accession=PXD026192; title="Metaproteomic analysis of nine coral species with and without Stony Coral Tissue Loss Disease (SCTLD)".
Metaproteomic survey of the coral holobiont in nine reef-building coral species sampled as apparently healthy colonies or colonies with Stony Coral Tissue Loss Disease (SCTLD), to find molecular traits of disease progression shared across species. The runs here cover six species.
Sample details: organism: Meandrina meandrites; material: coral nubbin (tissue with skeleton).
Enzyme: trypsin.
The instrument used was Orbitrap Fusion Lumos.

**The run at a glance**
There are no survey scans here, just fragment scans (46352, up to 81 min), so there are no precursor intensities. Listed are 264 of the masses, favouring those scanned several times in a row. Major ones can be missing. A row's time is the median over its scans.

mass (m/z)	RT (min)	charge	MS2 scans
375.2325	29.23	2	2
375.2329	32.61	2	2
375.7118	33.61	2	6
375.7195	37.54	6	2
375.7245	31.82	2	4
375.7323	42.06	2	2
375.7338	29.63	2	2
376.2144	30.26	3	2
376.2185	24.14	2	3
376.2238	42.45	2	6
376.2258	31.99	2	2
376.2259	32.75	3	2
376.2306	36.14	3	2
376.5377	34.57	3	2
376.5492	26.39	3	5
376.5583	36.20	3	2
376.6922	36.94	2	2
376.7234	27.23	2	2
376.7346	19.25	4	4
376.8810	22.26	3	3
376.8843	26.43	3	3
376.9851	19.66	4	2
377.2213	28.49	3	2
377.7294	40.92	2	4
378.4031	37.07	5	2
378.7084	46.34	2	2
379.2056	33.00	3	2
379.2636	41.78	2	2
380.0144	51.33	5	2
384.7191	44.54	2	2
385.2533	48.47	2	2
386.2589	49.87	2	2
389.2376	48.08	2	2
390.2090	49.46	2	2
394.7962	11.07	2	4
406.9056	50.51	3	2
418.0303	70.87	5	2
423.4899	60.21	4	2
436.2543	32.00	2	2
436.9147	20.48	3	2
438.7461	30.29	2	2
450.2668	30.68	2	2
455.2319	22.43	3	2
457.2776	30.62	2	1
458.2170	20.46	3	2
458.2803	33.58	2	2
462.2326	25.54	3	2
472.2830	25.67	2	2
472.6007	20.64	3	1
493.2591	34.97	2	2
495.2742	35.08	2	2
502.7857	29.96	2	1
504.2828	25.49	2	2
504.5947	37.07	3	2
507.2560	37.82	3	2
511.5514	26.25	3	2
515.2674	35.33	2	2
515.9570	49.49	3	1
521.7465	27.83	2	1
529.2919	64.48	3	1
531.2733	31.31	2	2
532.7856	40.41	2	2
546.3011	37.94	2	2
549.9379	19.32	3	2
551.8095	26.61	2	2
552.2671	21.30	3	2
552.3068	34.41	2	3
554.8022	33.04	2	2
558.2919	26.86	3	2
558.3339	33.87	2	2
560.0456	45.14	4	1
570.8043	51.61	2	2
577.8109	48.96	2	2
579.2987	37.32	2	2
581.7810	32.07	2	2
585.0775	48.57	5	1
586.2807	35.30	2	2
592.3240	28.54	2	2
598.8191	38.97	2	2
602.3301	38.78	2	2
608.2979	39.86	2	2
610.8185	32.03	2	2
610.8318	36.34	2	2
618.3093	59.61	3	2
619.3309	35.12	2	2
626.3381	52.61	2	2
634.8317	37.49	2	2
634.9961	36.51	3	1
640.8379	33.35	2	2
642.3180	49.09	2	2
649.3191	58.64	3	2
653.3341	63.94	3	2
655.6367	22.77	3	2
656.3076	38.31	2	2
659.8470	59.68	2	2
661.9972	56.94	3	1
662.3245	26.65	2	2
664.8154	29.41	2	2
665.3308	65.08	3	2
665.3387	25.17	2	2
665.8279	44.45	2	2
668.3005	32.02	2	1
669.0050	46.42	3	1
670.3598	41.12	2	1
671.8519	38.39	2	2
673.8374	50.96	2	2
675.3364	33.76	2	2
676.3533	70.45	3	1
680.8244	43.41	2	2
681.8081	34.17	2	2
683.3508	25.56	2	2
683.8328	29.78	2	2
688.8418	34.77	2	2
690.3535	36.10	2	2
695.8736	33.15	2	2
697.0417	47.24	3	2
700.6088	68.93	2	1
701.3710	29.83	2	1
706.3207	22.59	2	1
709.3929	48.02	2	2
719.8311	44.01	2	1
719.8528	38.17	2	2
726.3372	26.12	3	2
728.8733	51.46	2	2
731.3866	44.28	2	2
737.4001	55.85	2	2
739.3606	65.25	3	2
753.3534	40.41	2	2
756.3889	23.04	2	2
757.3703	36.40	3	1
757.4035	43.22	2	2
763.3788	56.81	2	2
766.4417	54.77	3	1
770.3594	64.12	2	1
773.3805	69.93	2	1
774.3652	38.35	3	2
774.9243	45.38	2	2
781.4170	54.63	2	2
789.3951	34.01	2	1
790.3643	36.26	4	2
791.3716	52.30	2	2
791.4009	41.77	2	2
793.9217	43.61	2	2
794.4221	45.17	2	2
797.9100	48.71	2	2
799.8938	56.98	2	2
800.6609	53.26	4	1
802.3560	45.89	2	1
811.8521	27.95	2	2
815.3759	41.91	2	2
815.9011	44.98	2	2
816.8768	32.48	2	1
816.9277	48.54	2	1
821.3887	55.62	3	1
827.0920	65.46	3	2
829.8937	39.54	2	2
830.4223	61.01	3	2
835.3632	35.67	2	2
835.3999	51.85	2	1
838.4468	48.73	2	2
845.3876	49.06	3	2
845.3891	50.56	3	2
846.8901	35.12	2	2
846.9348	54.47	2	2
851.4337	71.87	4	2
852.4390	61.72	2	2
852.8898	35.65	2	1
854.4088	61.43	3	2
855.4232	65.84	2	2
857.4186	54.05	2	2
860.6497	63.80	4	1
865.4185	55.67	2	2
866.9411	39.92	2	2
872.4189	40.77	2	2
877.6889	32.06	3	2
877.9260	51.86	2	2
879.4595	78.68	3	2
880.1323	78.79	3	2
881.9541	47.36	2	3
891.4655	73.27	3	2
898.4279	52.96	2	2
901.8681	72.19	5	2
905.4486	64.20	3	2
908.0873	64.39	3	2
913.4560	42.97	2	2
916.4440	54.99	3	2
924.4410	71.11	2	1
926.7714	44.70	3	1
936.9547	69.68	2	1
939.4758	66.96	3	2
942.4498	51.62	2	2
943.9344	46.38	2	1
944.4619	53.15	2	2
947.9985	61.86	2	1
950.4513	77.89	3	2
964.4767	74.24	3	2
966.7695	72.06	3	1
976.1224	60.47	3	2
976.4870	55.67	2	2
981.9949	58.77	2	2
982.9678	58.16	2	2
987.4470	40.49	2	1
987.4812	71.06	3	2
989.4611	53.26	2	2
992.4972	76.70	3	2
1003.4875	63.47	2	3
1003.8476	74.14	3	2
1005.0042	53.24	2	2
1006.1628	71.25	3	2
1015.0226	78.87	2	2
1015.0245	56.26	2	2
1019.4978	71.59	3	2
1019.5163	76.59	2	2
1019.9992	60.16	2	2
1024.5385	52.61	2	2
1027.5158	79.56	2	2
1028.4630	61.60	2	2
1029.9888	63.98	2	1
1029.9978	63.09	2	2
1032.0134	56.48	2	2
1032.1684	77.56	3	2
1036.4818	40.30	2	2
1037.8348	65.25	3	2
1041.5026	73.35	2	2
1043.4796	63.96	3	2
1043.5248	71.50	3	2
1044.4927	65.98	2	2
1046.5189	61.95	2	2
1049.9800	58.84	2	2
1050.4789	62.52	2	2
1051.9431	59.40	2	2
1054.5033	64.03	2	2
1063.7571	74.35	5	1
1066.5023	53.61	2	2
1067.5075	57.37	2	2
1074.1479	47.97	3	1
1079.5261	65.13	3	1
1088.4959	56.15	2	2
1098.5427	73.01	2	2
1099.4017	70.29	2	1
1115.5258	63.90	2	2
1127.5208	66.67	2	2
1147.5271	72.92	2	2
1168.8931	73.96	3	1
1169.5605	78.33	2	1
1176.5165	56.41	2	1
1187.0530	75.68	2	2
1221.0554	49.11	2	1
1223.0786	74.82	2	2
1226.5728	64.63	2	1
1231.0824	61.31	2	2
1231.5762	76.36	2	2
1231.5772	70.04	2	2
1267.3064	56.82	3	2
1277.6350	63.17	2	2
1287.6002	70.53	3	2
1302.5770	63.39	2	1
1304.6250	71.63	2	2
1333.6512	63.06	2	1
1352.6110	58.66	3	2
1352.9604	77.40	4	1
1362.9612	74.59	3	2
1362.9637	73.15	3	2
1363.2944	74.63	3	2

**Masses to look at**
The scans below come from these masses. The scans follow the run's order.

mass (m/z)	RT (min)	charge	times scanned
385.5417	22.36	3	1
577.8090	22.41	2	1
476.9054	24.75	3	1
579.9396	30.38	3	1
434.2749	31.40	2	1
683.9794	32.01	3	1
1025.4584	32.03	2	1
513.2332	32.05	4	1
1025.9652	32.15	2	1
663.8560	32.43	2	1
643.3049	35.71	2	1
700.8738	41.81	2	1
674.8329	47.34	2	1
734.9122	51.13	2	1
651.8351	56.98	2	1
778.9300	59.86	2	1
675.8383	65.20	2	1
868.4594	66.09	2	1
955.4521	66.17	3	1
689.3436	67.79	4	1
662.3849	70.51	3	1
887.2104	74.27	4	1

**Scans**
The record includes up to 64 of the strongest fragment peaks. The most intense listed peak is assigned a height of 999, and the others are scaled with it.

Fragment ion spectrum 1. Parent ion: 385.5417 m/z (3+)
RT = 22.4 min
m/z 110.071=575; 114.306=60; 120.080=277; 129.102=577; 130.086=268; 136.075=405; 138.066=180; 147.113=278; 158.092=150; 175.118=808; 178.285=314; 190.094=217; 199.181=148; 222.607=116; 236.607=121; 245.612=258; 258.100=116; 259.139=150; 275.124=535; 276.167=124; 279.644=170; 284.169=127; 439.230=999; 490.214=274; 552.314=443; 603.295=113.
Top hit: HHSQLIYTR
Est. probability: 99%
What each peak is:
m/z 110.07: H immonium
m/z 136.08: Y immonium
m/z 138.07: b2++
m/z 158.09: y1-NH3
m/z 175.12: y1
m/z 236.61: b4-H2O++
m/z 245.61: b4++
m/z 259.14: y2-NH3
m/z 275.12: b2
m/z 276.17: y2
m/z 439.23: y3
m/z 490.21: b4
m/z 552.31: y4
m/z 603.30: b5

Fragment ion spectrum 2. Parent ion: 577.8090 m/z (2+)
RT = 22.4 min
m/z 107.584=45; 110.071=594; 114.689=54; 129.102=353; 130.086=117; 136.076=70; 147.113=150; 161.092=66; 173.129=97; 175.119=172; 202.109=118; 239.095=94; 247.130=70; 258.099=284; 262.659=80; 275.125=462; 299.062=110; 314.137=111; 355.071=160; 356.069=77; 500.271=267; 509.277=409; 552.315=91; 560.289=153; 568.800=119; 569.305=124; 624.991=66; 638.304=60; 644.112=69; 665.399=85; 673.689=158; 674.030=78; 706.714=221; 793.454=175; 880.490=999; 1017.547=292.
The same neutral mass as scan 1, at another charge and at about the same time. The peaks in common include that scan's b2, y1 and y4.
Top hit: HHSQLIYTR
Est. probability: 99%
What each peak is:
m/z 110.07: H immonium
m/z 136.08: Y immonium
m/z 175.12: y1
m/z 247.13: a2
m/z 275.13: b2
m/z 500.27: y8-H2O++
m/z 509.28: y8++
m/z 552.32: y4
m/z 568.80: parent-H2O++
m/z 569.31: parent-H2O++ 13C
m/z 665.40: y5
m/z 793.45: y6
m/z 880.49: y7
m/z 1017.55: y8

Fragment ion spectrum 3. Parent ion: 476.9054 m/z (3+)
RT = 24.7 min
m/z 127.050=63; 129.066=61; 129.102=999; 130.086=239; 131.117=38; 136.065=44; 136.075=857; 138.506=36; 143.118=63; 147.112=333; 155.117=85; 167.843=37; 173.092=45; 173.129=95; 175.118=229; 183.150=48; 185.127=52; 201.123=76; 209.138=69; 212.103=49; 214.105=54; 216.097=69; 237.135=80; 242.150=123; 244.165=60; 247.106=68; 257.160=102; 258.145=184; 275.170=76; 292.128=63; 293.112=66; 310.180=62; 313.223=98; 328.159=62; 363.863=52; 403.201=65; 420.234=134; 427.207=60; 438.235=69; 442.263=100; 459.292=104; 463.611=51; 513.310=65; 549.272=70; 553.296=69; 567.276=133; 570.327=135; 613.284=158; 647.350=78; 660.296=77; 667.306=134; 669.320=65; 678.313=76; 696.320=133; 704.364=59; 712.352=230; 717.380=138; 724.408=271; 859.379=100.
Top hit: KLAEQYEEYQK
Est. probability: 99%
What each peak is:
m/z 129.10: y1-H2O
m/z 130.09: y1-NH3
m/z 136.08: Y immonium
m/z 147.11: y1
m/z 257.16: y2-H2O
m/z 258.15: y2-NH3
m/z 275.17: y2
m/z 313.22: b3
m/z 438.24: y3
m/z 442.26: b4
m/z 549.27: y4-H2O
m/z 553.30: b5-NH3
m/z 567.28: y4
m/z 570.33: b5
m/z 678.31: y5-H2O
m/z 696.32: y5
m/z 859.38: y6

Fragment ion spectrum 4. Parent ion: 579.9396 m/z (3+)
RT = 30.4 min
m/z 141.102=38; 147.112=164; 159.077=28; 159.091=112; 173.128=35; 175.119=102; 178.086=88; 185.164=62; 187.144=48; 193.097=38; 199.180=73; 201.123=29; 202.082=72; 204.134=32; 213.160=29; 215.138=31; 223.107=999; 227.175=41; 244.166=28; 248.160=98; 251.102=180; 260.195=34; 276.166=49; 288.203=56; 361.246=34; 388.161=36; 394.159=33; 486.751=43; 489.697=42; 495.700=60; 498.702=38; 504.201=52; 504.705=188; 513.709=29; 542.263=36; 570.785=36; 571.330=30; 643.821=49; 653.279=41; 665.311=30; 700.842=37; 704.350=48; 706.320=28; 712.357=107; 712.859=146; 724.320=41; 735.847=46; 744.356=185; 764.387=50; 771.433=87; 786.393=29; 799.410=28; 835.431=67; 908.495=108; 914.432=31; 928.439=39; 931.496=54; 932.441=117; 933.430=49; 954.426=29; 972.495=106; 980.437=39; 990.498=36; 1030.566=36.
Top hit: SYSNWQHAQQM(+15.99)LTK
Est. probability: 99%
What each peak is:
m/z 147.11: y1
m/z 159.09: W immonium
m/z 187.14: int(LT-CO)
m/z 202.08: int(SN)
m/z 215.14: int(LT)
m/z 223.11: a2
m/z 248.16: y2
m/z 251.10: b2
m/z 361.25: y3
m/z 388.16: int(SNW)
m/z 486.75: y8++
m/z 542.26: y9-NH3++
m/z 643.82: y10++
m/z 700.84: y11++
m/z 712.36: y12-CH4SO++
m/z 712.86: y12-CH4SO++ 13C
m/z 735.85: y12-NH3++
m/z 744.36: y12++
m/z 764.39: y6
m/z 771.43: y7-CH4SO
m/z 835.43: y7
m/z 908.50: y8-CH4SO
m/z 972.50: y8

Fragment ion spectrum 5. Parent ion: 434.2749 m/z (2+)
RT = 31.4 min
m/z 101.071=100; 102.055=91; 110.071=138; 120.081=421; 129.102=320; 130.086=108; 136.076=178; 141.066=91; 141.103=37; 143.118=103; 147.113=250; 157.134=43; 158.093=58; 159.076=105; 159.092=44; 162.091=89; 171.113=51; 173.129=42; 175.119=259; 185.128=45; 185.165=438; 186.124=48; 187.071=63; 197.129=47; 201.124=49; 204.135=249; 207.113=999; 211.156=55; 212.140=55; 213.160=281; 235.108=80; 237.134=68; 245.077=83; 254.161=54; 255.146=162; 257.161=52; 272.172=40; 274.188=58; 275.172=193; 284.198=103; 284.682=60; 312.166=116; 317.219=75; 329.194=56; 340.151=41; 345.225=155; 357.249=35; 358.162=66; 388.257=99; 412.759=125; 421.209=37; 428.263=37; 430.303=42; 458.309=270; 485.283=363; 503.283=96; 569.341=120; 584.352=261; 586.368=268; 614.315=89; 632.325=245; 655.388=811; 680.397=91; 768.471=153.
Top hit: VLAVGVGPR
Est. probability: 99%
What each peak is:
m/z 158.09: y1-NH3
m/z 175.12: y1
m/z 185.17: a2
m/z 213.16: b2
m/z 254.16: y2-H2O
m/z 255.15: y2-NH3
m/z 272.17: y2
m/z 284.20: b3
m/z 312.17: y3-NH3
m/z 329.19: y3
m/z 428.26: y4
m/z 485.28: y5
m/z 584.35: y6
m/z 655.39: y7
m/z 768.47: y8

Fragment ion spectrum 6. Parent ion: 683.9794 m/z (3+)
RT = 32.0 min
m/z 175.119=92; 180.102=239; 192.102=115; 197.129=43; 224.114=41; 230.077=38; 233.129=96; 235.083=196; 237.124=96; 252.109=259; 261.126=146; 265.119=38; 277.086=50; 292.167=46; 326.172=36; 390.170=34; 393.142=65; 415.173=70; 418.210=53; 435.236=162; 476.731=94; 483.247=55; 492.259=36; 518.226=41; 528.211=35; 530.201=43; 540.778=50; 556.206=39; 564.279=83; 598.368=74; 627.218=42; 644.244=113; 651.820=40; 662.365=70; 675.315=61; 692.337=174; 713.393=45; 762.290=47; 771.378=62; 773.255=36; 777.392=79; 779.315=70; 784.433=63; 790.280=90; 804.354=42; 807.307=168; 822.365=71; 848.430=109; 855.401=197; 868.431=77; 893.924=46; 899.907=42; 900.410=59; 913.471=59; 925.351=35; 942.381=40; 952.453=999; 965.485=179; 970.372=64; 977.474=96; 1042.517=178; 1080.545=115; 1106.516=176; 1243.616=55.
Top hit: NHYDNYYKPYQEPYR
Est. probability: 90%
What each peak is:
m/z 175.12: y1
m/z 224.11: a2
m/z 230.08: int(DN)
m/z 235.08: b2-NH3
m/z 252.11: b2
m/z 292.17: int(YK)
m/z 393.14: int(YDN)
m/z 415.17: b3
m/z 418.21: y3-NH3
m/z 435.24: y3
m/z 476.73: y7++
m/z 518.23: int(PYQE)
m/z 530.20: b4
m/z 540.78: y8++
m/z 556.21: int(YDNY)
m/z 564.28: y4
m/z 627.22: b5-NH3
m/z 644.24: b5
m/z 675.32: y5-NH3
m/z 692.34: y5
m/z 779.32: a6
m/z 790.28: b6-NH3
m/z 807.31: b6
m/z 855.40: y6
m/z 899.91: y13++
m/z 900.41: y13++ 13C
m/z 942.38: a7
m/z 952.45: y7
m/z 970.37: b7
m/z 1080.55: y8
m/z 1243.62: y9

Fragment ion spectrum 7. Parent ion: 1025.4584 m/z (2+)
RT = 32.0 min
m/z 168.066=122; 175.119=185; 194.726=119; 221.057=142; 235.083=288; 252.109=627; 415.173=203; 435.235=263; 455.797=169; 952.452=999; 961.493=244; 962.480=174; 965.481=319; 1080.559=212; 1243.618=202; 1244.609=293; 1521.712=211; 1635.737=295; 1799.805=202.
Same neutral mass as scan 6, at another charge and at about the same time. Shared peaks include scan 6's b2, b3, y1, y3, y7 and y9.
Top hit: NHYDNYYKPYQEPYR
Est. probability: 99%
What each peak is:
m/z 175.12: y1
m/z 235.08: b2-NH3
m/z 252.11: b2
m/z 415.17: b3
m/z 435.24: y3
m/z 952.45: y7
m/z 1243.62: y9
m/z 1635.74: y12

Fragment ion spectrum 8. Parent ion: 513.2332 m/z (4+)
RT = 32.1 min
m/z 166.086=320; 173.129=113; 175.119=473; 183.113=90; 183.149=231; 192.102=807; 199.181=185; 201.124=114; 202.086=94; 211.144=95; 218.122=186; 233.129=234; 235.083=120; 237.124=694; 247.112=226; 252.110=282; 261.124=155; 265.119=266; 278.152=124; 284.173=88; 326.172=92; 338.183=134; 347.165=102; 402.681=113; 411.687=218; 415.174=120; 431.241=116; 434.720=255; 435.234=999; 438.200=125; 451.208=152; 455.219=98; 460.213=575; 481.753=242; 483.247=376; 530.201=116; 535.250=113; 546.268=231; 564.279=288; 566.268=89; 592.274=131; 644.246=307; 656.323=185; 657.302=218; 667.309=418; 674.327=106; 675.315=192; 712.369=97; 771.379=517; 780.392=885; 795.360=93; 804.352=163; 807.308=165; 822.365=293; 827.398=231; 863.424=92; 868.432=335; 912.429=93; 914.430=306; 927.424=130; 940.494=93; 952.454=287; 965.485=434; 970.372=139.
The same neutral mass as scan 7, in a different charge state and at about the same time. Shared peaks include that scan's b2, b3, y1, y3 and y7.
Top hit: NHYDNYYKPYQEPYR
Est. probability: 99%
What each peak is:
m/z 175.12: y1
m/z 218.12: y3++
m/z 235.08: b2-NH3
m/z 252.11: b2
m/z 338.18: y2
m/z 415.17: b3
m/z 435.23: y3
m/z 530.20: b4
m/z 546.27: y4-H2O
m/z 564.28: y4
m/z 644.25: b5
m/z 674.33: y5-H2O
m/z 675.32: y5-NH3
m/z 807.31: b6
m/z 952.45: y7
m/z 970.37: b7

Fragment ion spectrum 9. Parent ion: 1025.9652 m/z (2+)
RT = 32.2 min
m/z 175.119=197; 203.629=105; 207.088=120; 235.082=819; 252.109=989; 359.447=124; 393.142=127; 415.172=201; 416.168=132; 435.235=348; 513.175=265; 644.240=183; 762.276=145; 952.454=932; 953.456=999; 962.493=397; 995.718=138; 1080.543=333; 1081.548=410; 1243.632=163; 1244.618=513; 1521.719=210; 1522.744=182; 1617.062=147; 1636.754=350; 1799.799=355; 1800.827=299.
Compared with scan 6, this peptide measures about 1.00 Da heavier. Recurring here: scan 6's b2, b3, y1, y3, y7, y8 and y9.
Top hit: NHYDN(+0.98)YYKPYQEPYR
Est. probability: 60%
Close rivals: NHYDNYYKPYQEPYR at M+1 (prob. 25%)
What each peak is, taking the likeliest candidate:
m/z 175.12: y1
m/z 235.08: b2-NH3
m/z 252.11: b2
m/z 415.17: b3
m/z 435.24: y3
m/z 513.18: b4-NH3
m/z 952.45: y7
m/z 953.46: y7 13C
m/z 1080.54: y8
m/z 1081.55: y8 13C
m/z 1243.63: y9
m/z 1521.72: y11
m/z 1636.75: y12
m/z 1799.80: y13

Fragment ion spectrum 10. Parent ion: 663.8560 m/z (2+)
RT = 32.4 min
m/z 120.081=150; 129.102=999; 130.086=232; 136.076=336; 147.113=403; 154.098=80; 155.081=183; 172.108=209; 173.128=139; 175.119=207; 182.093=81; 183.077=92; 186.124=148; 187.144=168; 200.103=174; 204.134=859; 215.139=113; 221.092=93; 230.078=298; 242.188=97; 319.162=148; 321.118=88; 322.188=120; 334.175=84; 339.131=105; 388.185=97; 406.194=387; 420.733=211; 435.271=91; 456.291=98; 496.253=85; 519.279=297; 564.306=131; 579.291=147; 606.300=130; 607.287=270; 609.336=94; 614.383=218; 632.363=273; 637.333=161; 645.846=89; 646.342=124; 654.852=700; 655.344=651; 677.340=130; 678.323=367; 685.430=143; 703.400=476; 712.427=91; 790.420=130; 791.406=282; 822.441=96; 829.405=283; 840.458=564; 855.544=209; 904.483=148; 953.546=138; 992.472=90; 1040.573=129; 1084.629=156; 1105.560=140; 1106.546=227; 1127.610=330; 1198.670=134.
Top hit: QASSLHSLIADGK
Est. probability: 99%
What each peak is:
m/z 129.10: y1-H2O
m/z 130.09: y1-NH3
m/z 147.11: y1
m/z 172.11: a2
m/z 182.09: b2-H2O
m/z 183.08: b2-NH3
m/z 186.12: y2-H2O
m/z 200.10: b2
m/z 204.13: y2
m/z 319.16: y3
m/z 420.73: y8++
m/z 564.31: y11++
m/z 606.30: b6-H2O
m/z 607.29: b6-NH3
m/z 654.85: parent-H2O++
m/z 655.34: parent-NH3++
m/z 703.40: y7
m/z 822.44: y8-H2O
m/z 840.46: y8
m/z 953.55: y9
m/z 1040.57: y10
m/z 1105.56: b11-H2O
m/z 1106.55: b11-NH3
m/z 1127.61: y11

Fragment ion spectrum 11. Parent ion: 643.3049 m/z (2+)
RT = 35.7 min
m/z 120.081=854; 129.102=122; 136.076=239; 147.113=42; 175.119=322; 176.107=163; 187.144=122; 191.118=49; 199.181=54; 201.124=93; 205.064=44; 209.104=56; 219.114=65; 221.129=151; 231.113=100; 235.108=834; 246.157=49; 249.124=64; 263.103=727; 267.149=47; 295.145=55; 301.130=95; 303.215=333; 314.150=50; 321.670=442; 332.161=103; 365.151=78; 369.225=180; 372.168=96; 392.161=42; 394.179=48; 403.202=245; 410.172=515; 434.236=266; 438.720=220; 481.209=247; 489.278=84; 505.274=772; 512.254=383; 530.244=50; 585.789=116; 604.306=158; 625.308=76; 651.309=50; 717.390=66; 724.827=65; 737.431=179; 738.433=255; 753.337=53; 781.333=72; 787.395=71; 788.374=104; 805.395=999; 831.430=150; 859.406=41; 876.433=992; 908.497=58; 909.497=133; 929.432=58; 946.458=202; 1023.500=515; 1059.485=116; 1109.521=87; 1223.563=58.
Top hit: N(+0.98)FFAYHASTAR
Est. probability: 99%
What each peak is:
m/z 120.08: F immonium
m/z 136.08: Y immonium
m/z 175.12: y1
m/z 191.12: int(FA-CO)
m/z 209.10: int(HA)
m/z 219.11: int(FA)
m/z 235.11: a2
m/z 246.16: y2
m/z 263.10: b2
m/z 267.15: int(FF-CO)
m/z 295.15: int(FF)
m/z 301.13: int(YH)
m/z 321.67: y6++
m/z 372.17: int(AYH)
m/z 392.16: b3-H2O
m/z 403.20: y7++
m/z 410.17: b3
m/z 434.24: y4
m/z 438.72: y8++
m/z 481.21: b4
m/z 505.27: y5
m/z 512.25: y9++
m/z 585.79: y10++
m/z 625.31: y6-NH3
m/z 753.34: a6
m/z 781.33: b6
m/z 788.37: y7-NH3
m/z 805.40: y7
m/z 859.41: y8-NH3
m/z 876.43: y8
m/z 1023.50: y9

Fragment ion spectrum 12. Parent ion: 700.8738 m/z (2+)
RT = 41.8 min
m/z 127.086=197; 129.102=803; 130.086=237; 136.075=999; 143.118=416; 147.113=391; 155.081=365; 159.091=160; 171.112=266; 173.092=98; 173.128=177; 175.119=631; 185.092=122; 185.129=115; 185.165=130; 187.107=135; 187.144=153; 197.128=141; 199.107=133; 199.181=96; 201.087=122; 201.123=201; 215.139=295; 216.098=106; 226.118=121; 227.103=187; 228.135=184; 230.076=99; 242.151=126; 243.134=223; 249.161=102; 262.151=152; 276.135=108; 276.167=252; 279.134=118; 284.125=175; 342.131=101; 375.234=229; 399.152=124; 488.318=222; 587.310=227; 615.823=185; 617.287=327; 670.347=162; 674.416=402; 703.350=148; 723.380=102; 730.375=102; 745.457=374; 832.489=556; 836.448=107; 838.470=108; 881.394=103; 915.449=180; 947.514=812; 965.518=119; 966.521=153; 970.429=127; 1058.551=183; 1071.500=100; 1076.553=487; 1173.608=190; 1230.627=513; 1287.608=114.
Top hit: AVGPEDSASVILSR
Est. probability: 99%
What each peak is:
m/z 127.09: int(GP-CO)
m/z 143.12: a2
m/z 155.08: int(GP)
m/z 171.11: b2
m/z 173.13: int(LS-CO)
m/z 175.12: y1
m/z 187.11: int(SV)
m/z 199.11: int(PE-CO)
m/z 201.12: int(LS)
m/z 227.10: int(PE)
m/z 228.14: b3
m/z 262.15: y2
m/z 284.13: int(GPE)
m/z 342.13: int(PED)
m/z 375.23: y3
m/z 399.15: int(GPED)
m/z 488.32: y4
m/z 587.31: y11++
m/z 615.82: y12++
m/z 674.42: y6
m/z 745.46: y7
m/z 832.49: y8
m/z 947.51: y9
m/z 1058.55: y10-H2O
m/z 1076.55: y10
m/z 1173.61: y11
m/z 1230.63: y12

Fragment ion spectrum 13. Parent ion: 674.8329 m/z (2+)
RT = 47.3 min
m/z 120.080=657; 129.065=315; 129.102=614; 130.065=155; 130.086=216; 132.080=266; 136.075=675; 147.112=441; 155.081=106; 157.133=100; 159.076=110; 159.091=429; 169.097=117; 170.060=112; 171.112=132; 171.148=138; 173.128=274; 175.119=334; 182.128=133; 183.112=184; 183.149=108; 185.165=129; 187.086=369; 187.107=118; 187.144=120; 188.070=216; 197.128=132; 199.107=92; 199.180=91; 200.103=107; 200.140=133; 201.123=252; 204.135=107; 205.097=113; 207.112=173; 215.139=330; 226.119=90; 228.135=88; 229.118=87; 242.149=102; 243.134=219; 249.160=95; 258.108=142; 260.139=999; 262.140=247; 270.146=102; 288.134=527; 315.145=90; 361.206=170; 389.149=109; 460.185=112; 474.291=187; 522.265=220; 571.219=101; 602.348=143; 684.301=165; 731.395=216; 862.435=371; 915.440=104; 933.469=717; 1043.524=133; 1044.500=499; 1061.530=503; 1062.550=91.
Top hit: TWQAMEQLVDK
Est. probability: 99%
What each peak is:
m/z 129.10: y1-H2O
m/z 130.09: y1-NH3
m/z 147.11: y1
m/z 159.09: W immonium
m/z 200.10: int(QA)
m/z 242.15: int(QL)
m/z 258.11: int(EQ)
m/z 260.14: a2
m/z 262.14: y2
m/z 288.13: b2
m/z 315.15: int(WQ)
m/z 361.21: y3
m/z 389.15: int(MEQ)
m/z 460.19: int(QAME)
m/z 474.29: y4
m/z 522.27: y9-H2O++
m/z 602.35: y5
m/z 731.40: y6
m/z 862.44: y7
m/z 933.47: y8
m/z 1043.52: y9-H2O
m/z 1044.50: y9-NH3
m/z 1061.53: y9

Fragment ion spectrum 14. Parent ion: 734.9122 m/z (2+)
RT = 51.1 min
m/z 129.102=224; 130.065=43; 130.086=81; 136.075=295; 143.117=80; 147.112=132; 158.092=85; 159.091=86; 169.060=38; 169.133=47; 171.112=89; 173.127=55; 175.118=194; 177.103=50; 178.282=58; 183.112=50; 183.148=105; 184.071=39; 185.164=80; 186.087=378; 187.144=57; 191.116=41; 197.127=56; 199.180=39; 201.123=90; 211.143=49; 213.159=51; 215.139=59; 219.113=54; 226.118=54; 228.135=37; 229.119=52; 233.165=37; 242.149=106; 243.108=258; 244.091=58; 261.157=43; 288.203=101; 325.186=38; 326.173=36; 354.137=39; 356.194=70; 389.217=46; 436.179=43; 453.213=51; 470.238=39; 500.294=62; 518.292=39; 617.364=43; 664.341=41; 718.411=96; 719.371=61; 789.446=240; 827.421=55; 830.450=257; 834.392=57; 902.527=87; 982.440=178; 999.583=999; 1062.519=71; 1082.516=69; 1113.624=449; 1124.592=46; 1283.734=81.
Top hit: NAGLNPIATVTELR
Est. probability: 99%
What each peak is:
m/z 143.12: int(GL-CO)
m/z 158.09: a2
m/z 169.06: b2-NH3
m/z 171.11: int(GL)
m/z 173.13: int(TV-CO)
m/z 175.12: y1
m/z 183.11: int(TV-H2O)
m/z 183.15: int(PI-CO)
m/z 186.09: b2
m/z 201.12: int(TV)
m/z 211.14: int(PI)
m/z 228.14: int(LN)
m/z 242.15: int(AGL)
m/z 243.11: b3
m/z 288.20: y2
m/z 325.19: int(LNP)
m/z 356.19: b4
m/z 453.21: b5-NH3
m/z 470.24: b5
m/z 500.29: y9++
m/z 518.29: y4
m/z 617.36: y5
m/z 718.41: y6
m/z 789.45: y7
m/z 902.53: y8
m/z 999.58: y9
m/z 1113.62: y10
m/z 1283.73: y12

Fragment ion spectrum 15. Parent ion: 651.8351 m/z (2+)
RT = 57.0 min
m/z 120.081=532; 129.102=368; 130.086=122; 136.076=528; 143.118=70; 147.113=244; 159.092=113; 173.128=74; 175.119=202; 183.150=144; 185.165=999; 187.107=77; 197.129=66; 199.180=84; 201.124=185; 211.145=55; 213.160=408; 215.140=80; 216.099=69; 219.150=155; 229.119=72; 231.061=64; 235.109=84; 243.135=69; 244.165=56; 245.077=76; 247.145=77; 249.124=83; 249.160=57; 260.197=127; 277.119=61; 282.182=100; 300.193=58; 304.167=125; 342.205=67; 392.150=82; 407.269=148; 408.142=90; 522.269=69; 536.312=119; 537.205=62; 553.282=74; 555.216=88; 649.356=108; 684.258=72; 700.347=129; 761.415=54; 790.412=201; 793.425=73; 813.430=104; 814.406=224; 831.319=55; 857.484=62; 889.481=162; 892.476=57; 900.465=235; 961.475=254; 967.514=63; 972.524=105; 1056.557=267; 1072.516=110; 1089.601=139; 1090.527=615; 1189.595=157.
Top hit: IVEFYDEFLK
Est. probability: 99%
What each peak is:
m/z 120.08: F immonium
m/z 129.10: y1-H2O
m/z 130.09: y1-NH3
m/z 136.08: Y immonium
m/z 147.11: y1
m/z 185.17: a2
m/z 201.12: int(VE-CO)
m/z 213.16: b2
m/z 229.12: int(VE)
m/z 245.08: int(DE)
m/z 249.12: int(EF-CO)
m/z 260.20: y2
m/z 277.12: int(EF)
m/z 342.21: b3
m/z 392.15: int(DEF)
m/z 407.27: y3
m/z 408.14: int(YDE)
m/z 536.31: y4
m/z 555.22: int(EFYD)
m/z 814.41: y6
m/z 961.48: y7
m/z 1072.52: y8-H2O
m/z 1090.53: y8
m/z 1189.60: y9

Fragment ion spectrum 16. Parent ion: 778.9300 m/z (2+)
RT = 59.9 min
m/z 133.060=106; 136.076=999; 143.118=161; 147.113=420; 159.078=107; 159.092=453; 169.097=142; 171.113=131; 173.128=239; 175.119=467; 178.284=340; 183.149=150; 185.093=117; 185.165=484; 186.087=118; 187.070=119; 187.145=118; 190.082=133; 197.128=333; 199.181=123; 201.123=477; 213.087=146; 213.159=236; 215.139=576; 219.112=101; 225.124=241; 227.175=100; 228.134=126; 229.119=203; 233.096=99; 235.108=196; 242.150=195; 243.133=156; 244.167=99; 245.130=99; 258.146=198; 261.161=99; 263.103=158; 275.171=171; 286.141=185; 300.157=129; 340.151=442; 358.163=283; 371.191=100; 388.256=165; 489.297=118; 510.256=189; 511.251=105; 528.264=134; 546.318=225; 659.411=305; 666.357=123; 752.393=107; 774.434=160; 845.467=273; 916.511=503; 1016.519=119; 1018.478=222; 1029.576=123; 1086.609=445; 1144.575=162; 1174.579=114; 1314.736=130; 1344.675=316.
Top hit: EIDIGLAADLGTLQK
Est. probability: 99%
What each peak is:
m/z 147.11: y1
m/z 215.14: a2
m/z 225.12: b2-H2O
m/z 242.15: int(GLA)
m/z 243.13: b2
m/z 258.15: y2-NH3
m/z 275.17: y2
m/z 286.14: int(DIG)
m/z 300.16: int(ADL)
m/z 340.15: b3-H2O
m/z 358.16: b3
m/z 371.19: int(LAAD)
m/z 388.26: y3
m/z 489.30: y4
m/z 510.26: b5-H2O
m/z 528.26: b5
m/z 546.32: y5
m/z 659.41: y6
m/z 774.43: y7
m/z 845.47: y8
m/z 916.51: y9
m/z 1029.58: y10
m/z 1086.61: y11
m/z 1314.74: y13

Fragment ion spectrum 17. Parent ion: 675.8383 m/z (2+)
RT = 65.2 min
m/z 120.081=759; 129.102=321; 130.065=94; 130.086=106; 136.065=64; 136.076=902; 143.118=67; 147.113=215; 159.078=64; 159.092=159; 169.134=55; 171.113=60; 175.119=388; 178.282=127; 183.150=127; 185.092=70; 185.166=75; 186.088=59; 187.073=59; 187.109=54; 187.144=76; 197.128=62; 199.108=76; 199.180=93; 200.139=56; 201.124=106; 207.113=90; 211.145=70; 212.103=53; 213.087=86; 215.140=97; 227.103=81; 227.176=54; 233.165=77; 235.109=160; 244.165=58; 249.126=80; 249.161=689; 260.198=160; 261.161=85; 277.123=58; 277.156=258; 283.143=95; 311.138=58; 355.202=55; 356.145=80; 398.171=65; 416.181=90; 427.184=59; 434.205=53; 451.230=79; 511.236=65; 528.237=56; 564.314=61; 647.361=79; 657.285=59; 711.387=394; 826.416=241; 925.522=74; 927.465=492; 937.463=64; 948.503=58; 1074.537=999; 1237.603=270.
Top hit: no peptide assigned

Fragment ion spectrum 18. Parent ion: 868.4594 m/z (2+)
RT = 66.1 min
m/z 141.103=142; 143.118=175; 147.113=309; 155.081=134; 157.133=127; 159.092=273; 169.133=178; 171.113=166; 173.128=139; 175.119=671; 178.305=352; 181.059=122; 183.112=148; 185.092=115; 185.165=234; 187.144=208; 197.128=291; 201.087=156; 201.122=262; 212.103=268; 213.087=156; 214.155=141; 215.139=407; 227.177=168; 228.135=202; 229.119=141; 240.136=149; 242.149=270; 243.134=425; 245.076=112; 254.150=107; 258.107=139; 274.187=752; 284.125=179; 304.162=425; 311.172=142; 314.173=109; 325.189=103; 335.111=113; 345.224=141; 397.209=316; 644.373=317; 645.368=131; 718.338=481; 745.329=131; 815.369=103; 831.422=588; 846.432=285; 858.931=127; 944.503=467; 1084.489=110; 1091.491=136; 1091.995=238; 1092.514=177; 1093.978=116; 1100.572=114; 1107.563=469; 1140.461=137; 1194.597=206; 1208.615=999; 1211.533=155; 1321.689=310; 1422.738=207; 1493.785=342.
Top hit: IEATITYIIGELDER
Est. probability: 99%
What each peak is:
m/z 143.12: int(IG-CO)
m/z 171.11: int(IG)
m/z 175.12: y1
m/z 201.09: int(EA)
m/z 201.12: int(LD-CO)
m/z 215.14: a2
m/z 227.18: int(II)
m/z 229.12: int(LD)
m/z 243.13: b2
m/z 245.08: int(DE)
m/z 304.16: y2
m/z 314.17: b3
m/z 397.21: b4-H2O
m/z 718.34: y6
m/z 831.42: y7
m/z 944.50: y8
m/z 1107.56: y9
m/z 1208.62: y10
m/z 1321.69: y11
m/z 1422.74: y12
m/z 1493.79: y13

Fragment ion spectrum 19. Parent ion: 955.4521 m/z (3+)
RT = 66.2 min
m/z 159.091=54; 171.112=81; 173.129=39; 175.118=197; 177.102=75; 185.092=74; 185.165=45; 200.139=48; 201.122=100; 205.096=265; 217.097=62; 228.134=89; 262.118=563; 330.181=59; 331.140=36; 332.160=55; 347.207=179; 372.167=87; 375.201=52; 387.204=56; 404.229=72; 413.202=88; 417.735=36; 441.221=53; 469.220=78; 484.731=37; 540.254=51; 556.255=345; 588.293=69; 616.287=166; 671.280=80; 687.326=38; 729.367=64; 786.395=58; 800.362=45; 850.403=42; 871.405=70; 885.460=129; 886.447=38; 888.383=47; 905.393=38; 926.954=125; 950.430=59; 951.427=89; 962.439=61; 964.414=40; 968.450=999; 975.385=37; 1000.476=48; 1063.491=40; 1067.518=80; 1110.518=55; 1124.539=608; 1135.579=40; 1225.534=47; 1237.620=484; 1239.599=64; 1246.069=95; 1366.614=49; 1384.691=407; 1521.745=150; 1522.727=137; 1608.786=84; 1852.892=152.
Top hit: FGGLGSGSDYAPFSHFIGVPSIDMSYR
Est. probability: 99%
What each peak is:
m/z 171.11: int(GL)
m/z 173.13: int(SI-CO)
m/z 175.12: y1
m/z 177.10: a2
m/z 185.09: int(PS)
m/z 201.12: int(SI)
m/z 205.10: b2
m/z 228.13: int(GGL)
m/z 262.12: b3
m/z 332.16: int(YAP)
m/z 347.21: a4
m/z 372.17: int(FSH)
m/z 375.20: b4
m/z 413.20: int(PSID)
m/z 469.22: int(PFSH)
m/z 484.73: y8++
m/z 556.26: y4
m/z 616.29: int(PFSHF)
m/z 671.28: y5
m/z 729.37: int(PFSHFI)
m/z 871.41: y7
m/z 926.95: y16++
m/z 950.43: y8-H2O
m/z 951.43: y8-NH3
m/z 968.45: y8
m/z 1067.52: y9
m/z 1124.54: y10
m/z 1237.62: y11
m/z 1384.69: y12
m/z 1521.75: y13
m/z 1608.79: y14
m/z 1852.89: y16

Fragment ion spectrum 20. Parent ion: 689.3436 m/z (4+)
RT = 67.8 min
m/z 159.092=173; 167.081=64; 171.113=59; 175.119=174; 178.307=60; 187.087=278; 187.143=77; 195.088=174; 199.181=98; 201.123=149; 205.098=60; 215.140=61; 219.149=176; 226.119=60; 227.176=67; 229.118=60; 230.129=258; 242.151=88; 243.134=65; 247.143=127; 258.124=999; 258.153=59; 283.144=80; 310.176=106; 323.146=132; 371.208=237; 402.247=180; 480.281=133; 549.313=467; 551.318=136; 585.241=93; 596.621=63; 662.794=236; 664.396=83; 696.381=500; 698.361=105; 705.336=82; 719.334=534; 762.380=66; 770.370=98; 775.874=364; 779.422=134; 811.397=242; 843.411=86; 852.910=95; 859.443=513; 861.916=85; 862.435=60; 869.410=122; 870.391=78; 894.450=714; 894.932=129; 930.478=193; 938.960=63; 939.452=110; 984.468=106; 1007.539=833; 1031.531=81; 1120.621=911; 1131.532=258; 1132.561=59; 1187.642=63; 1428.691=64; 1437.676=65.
Top hit: GHQLTEEERDELLATTAYFFVQR at M+1
Est. probability: 99%
What each peak is:
m/z 175.12: y1
m/z 195.09: b2
m/z 323.15: b3
m/z 402.25: y3
m/z 549.31: y4
m/z 662.79: b11++
m/z 696.38: y5
m/z 719.33: b12++
m/z 775.87: b13++
m/z 811.40: b14++
m/z 852.91: b15-H2O++
m/z 859.44: y6
m/z 861.92: b15++
m/z 930.48: y7
m/z 938.96: b17-H2O++
m/z 939.45: b17-NH3++
m/z 1031.53: y8

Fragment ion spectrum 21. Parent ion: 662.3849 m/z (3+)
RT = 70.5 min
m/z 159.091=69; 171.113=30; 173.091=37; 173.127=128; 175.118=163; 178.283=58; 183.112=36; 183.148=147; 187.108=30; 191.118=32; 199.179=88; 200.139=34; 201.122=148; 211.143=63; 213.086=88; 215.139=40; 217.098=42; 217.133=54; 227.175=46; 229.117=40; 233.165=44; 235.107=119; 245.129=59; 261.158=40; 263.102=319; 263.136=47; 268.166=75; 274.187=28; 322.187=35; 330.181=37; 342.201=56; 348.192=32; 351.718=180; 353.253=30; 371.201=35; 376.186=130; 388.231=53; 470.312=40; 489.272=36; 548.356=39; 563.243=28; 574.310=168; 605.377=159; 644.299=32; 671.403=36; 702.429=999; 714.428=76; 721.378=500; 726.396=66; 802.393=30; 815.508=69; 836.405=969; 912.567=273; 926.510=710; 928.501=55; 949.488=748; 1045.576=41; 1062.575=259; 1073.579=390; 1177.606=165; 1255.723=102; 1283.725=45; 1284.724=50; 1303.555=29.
Top hit: SLIRPFPDFPIPGIIFR
Est. probability: 99%
What each peak is:
m/z 173.13: a2
m/z 175.12: y1
m/z 183.11: b2-H2O
m/z 201.12: b2
m/z 268.17: int(IPG)
m/z 322.19: y2
m/z 351.72: y6++
m/z 470.31: b4
m/z 548.36: y4
m/z 605.38: y5
m/z 702.43: y6
m/z 714.43: b6
m/z 815.51: y7
m/z 912.57: y8
m/z 926.51: b8
m/z 1045.58: a9
m/z 1073.58: b9
m/z 1255.72: a11
m/z 1283.73: b11
m/z 1284.72: b11 13C

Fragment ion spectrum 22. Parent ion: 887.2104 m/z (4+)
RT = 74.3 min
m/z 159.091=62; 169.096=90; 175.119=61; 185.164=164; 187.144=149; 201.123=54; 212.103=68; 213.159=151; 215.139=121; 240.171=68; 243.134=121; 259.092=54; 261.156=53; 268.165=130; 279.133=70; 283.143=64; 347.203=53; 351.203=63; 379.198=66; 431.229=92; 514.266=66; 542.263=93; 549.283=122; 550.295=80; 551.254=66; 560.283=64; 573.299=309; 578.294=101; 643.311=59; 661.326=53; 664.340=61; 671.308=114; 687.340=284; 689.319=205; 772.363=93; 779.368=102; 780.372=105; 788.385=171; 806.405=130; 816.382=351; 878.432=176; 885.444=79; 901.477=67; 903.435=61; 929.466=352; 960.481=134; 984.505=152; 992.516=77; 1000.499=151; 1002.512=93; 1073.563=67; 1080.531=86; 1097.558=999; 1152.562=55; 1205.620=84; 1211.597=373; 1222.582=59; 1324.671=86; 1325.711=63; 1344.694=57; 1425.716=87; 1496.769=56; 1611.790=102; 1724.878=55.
Top hit: VLE(+14.02)EGM(+15.99)VLTIEPGLYFIDATLNPALENPETAR
Est. probability: 45%
Close rivals: VLEE(+14.02)GM(+15.99)VLTIEPGLYFIDATLNPALENPETAR (prob. 45%)
What each peak is, taking the likeliest candidate:
m/z 169.10: int(PA)
m/z 175.12: y1
m/z 185.16: a2
m/z 187.14: int(LT-CO)
m/z 212.10: int(NP)
m/z 213.16: b2
m/z 215.14: int(LT)
m/z 243.13: int(IE)
m/z 268.17: int(PGL)
m/z 347.20: y3
m/z 431.23: int(PGLY)
m/z 549.28: y10++
m/z 573.30: y5
m/z 578.29: int(PGLYF)
m/z 671.31: b6-H2O
m/z 687.34: y6
m/z 689.32: b6
m/z 788.39: b7
m/z 806.41: y15++
m/z 816.38: y7
m/z 901.48: b8
m/z 929.47: y8
m/z 984.51: b9-H2O
m/z 1000.50: y9
m/z 1002.51: b9
m/z 1080.53: y10-NH3
m/z 1097.56: y10
m/z 1211.60: y11
m/z 1324.67: y12
m/z 1425.72: y13
m/z 1496.77: y14
m/z 1611.79: y15
m/z 1724.88: y16

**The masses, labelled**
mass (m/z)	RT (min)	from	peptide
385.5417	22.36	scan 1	HHSQLIYTR
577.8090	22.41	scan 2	HHSQLIYTR
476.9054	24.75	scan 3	KLAEQYEEYQK
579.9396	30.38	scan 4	SYSNWQHAQQM(+15.99)LTK
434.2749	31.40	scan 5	VLAVGVGPR
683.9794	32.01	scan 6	NHYDNYYKPYQEPYR
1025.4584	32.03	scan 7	NHYDNYYKPYQEPYR
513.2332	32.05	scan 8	NHYDNYYKPYQEPYR
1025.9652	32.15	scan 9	NHYDN(+0.98)YYKPYQEPYR (uncertain)
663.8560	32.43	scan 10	QASSLHSLIADGK
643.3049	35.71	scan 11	N(+0.98)FFAYHASTAR
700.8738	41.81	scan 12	AVGPEDSASVILSR
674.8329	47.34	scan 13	TWQAMEQLVDK
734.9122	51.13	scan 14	NAGLNPIATVTELR
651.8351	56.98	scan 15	IVEFYDEFLK
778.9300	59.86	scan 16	EIDIGLAADLGTLQK
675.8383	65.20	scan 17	unknown
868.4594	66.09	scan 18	IEATITYIIGELDER
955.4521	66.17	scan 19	FGGLGSGSDYAPFSHFIGVPSIDMSYR
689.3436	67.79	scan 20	GHQLTEEERDELLATTAYFFVQR at M+1
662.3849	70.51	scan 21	SLIRPFPDFPIPGIIFR
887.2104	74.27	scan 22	VLE(+14.02)EGM(+15.99)VLTIEPGLYFIDATLNPALENPETAR (site uncertain)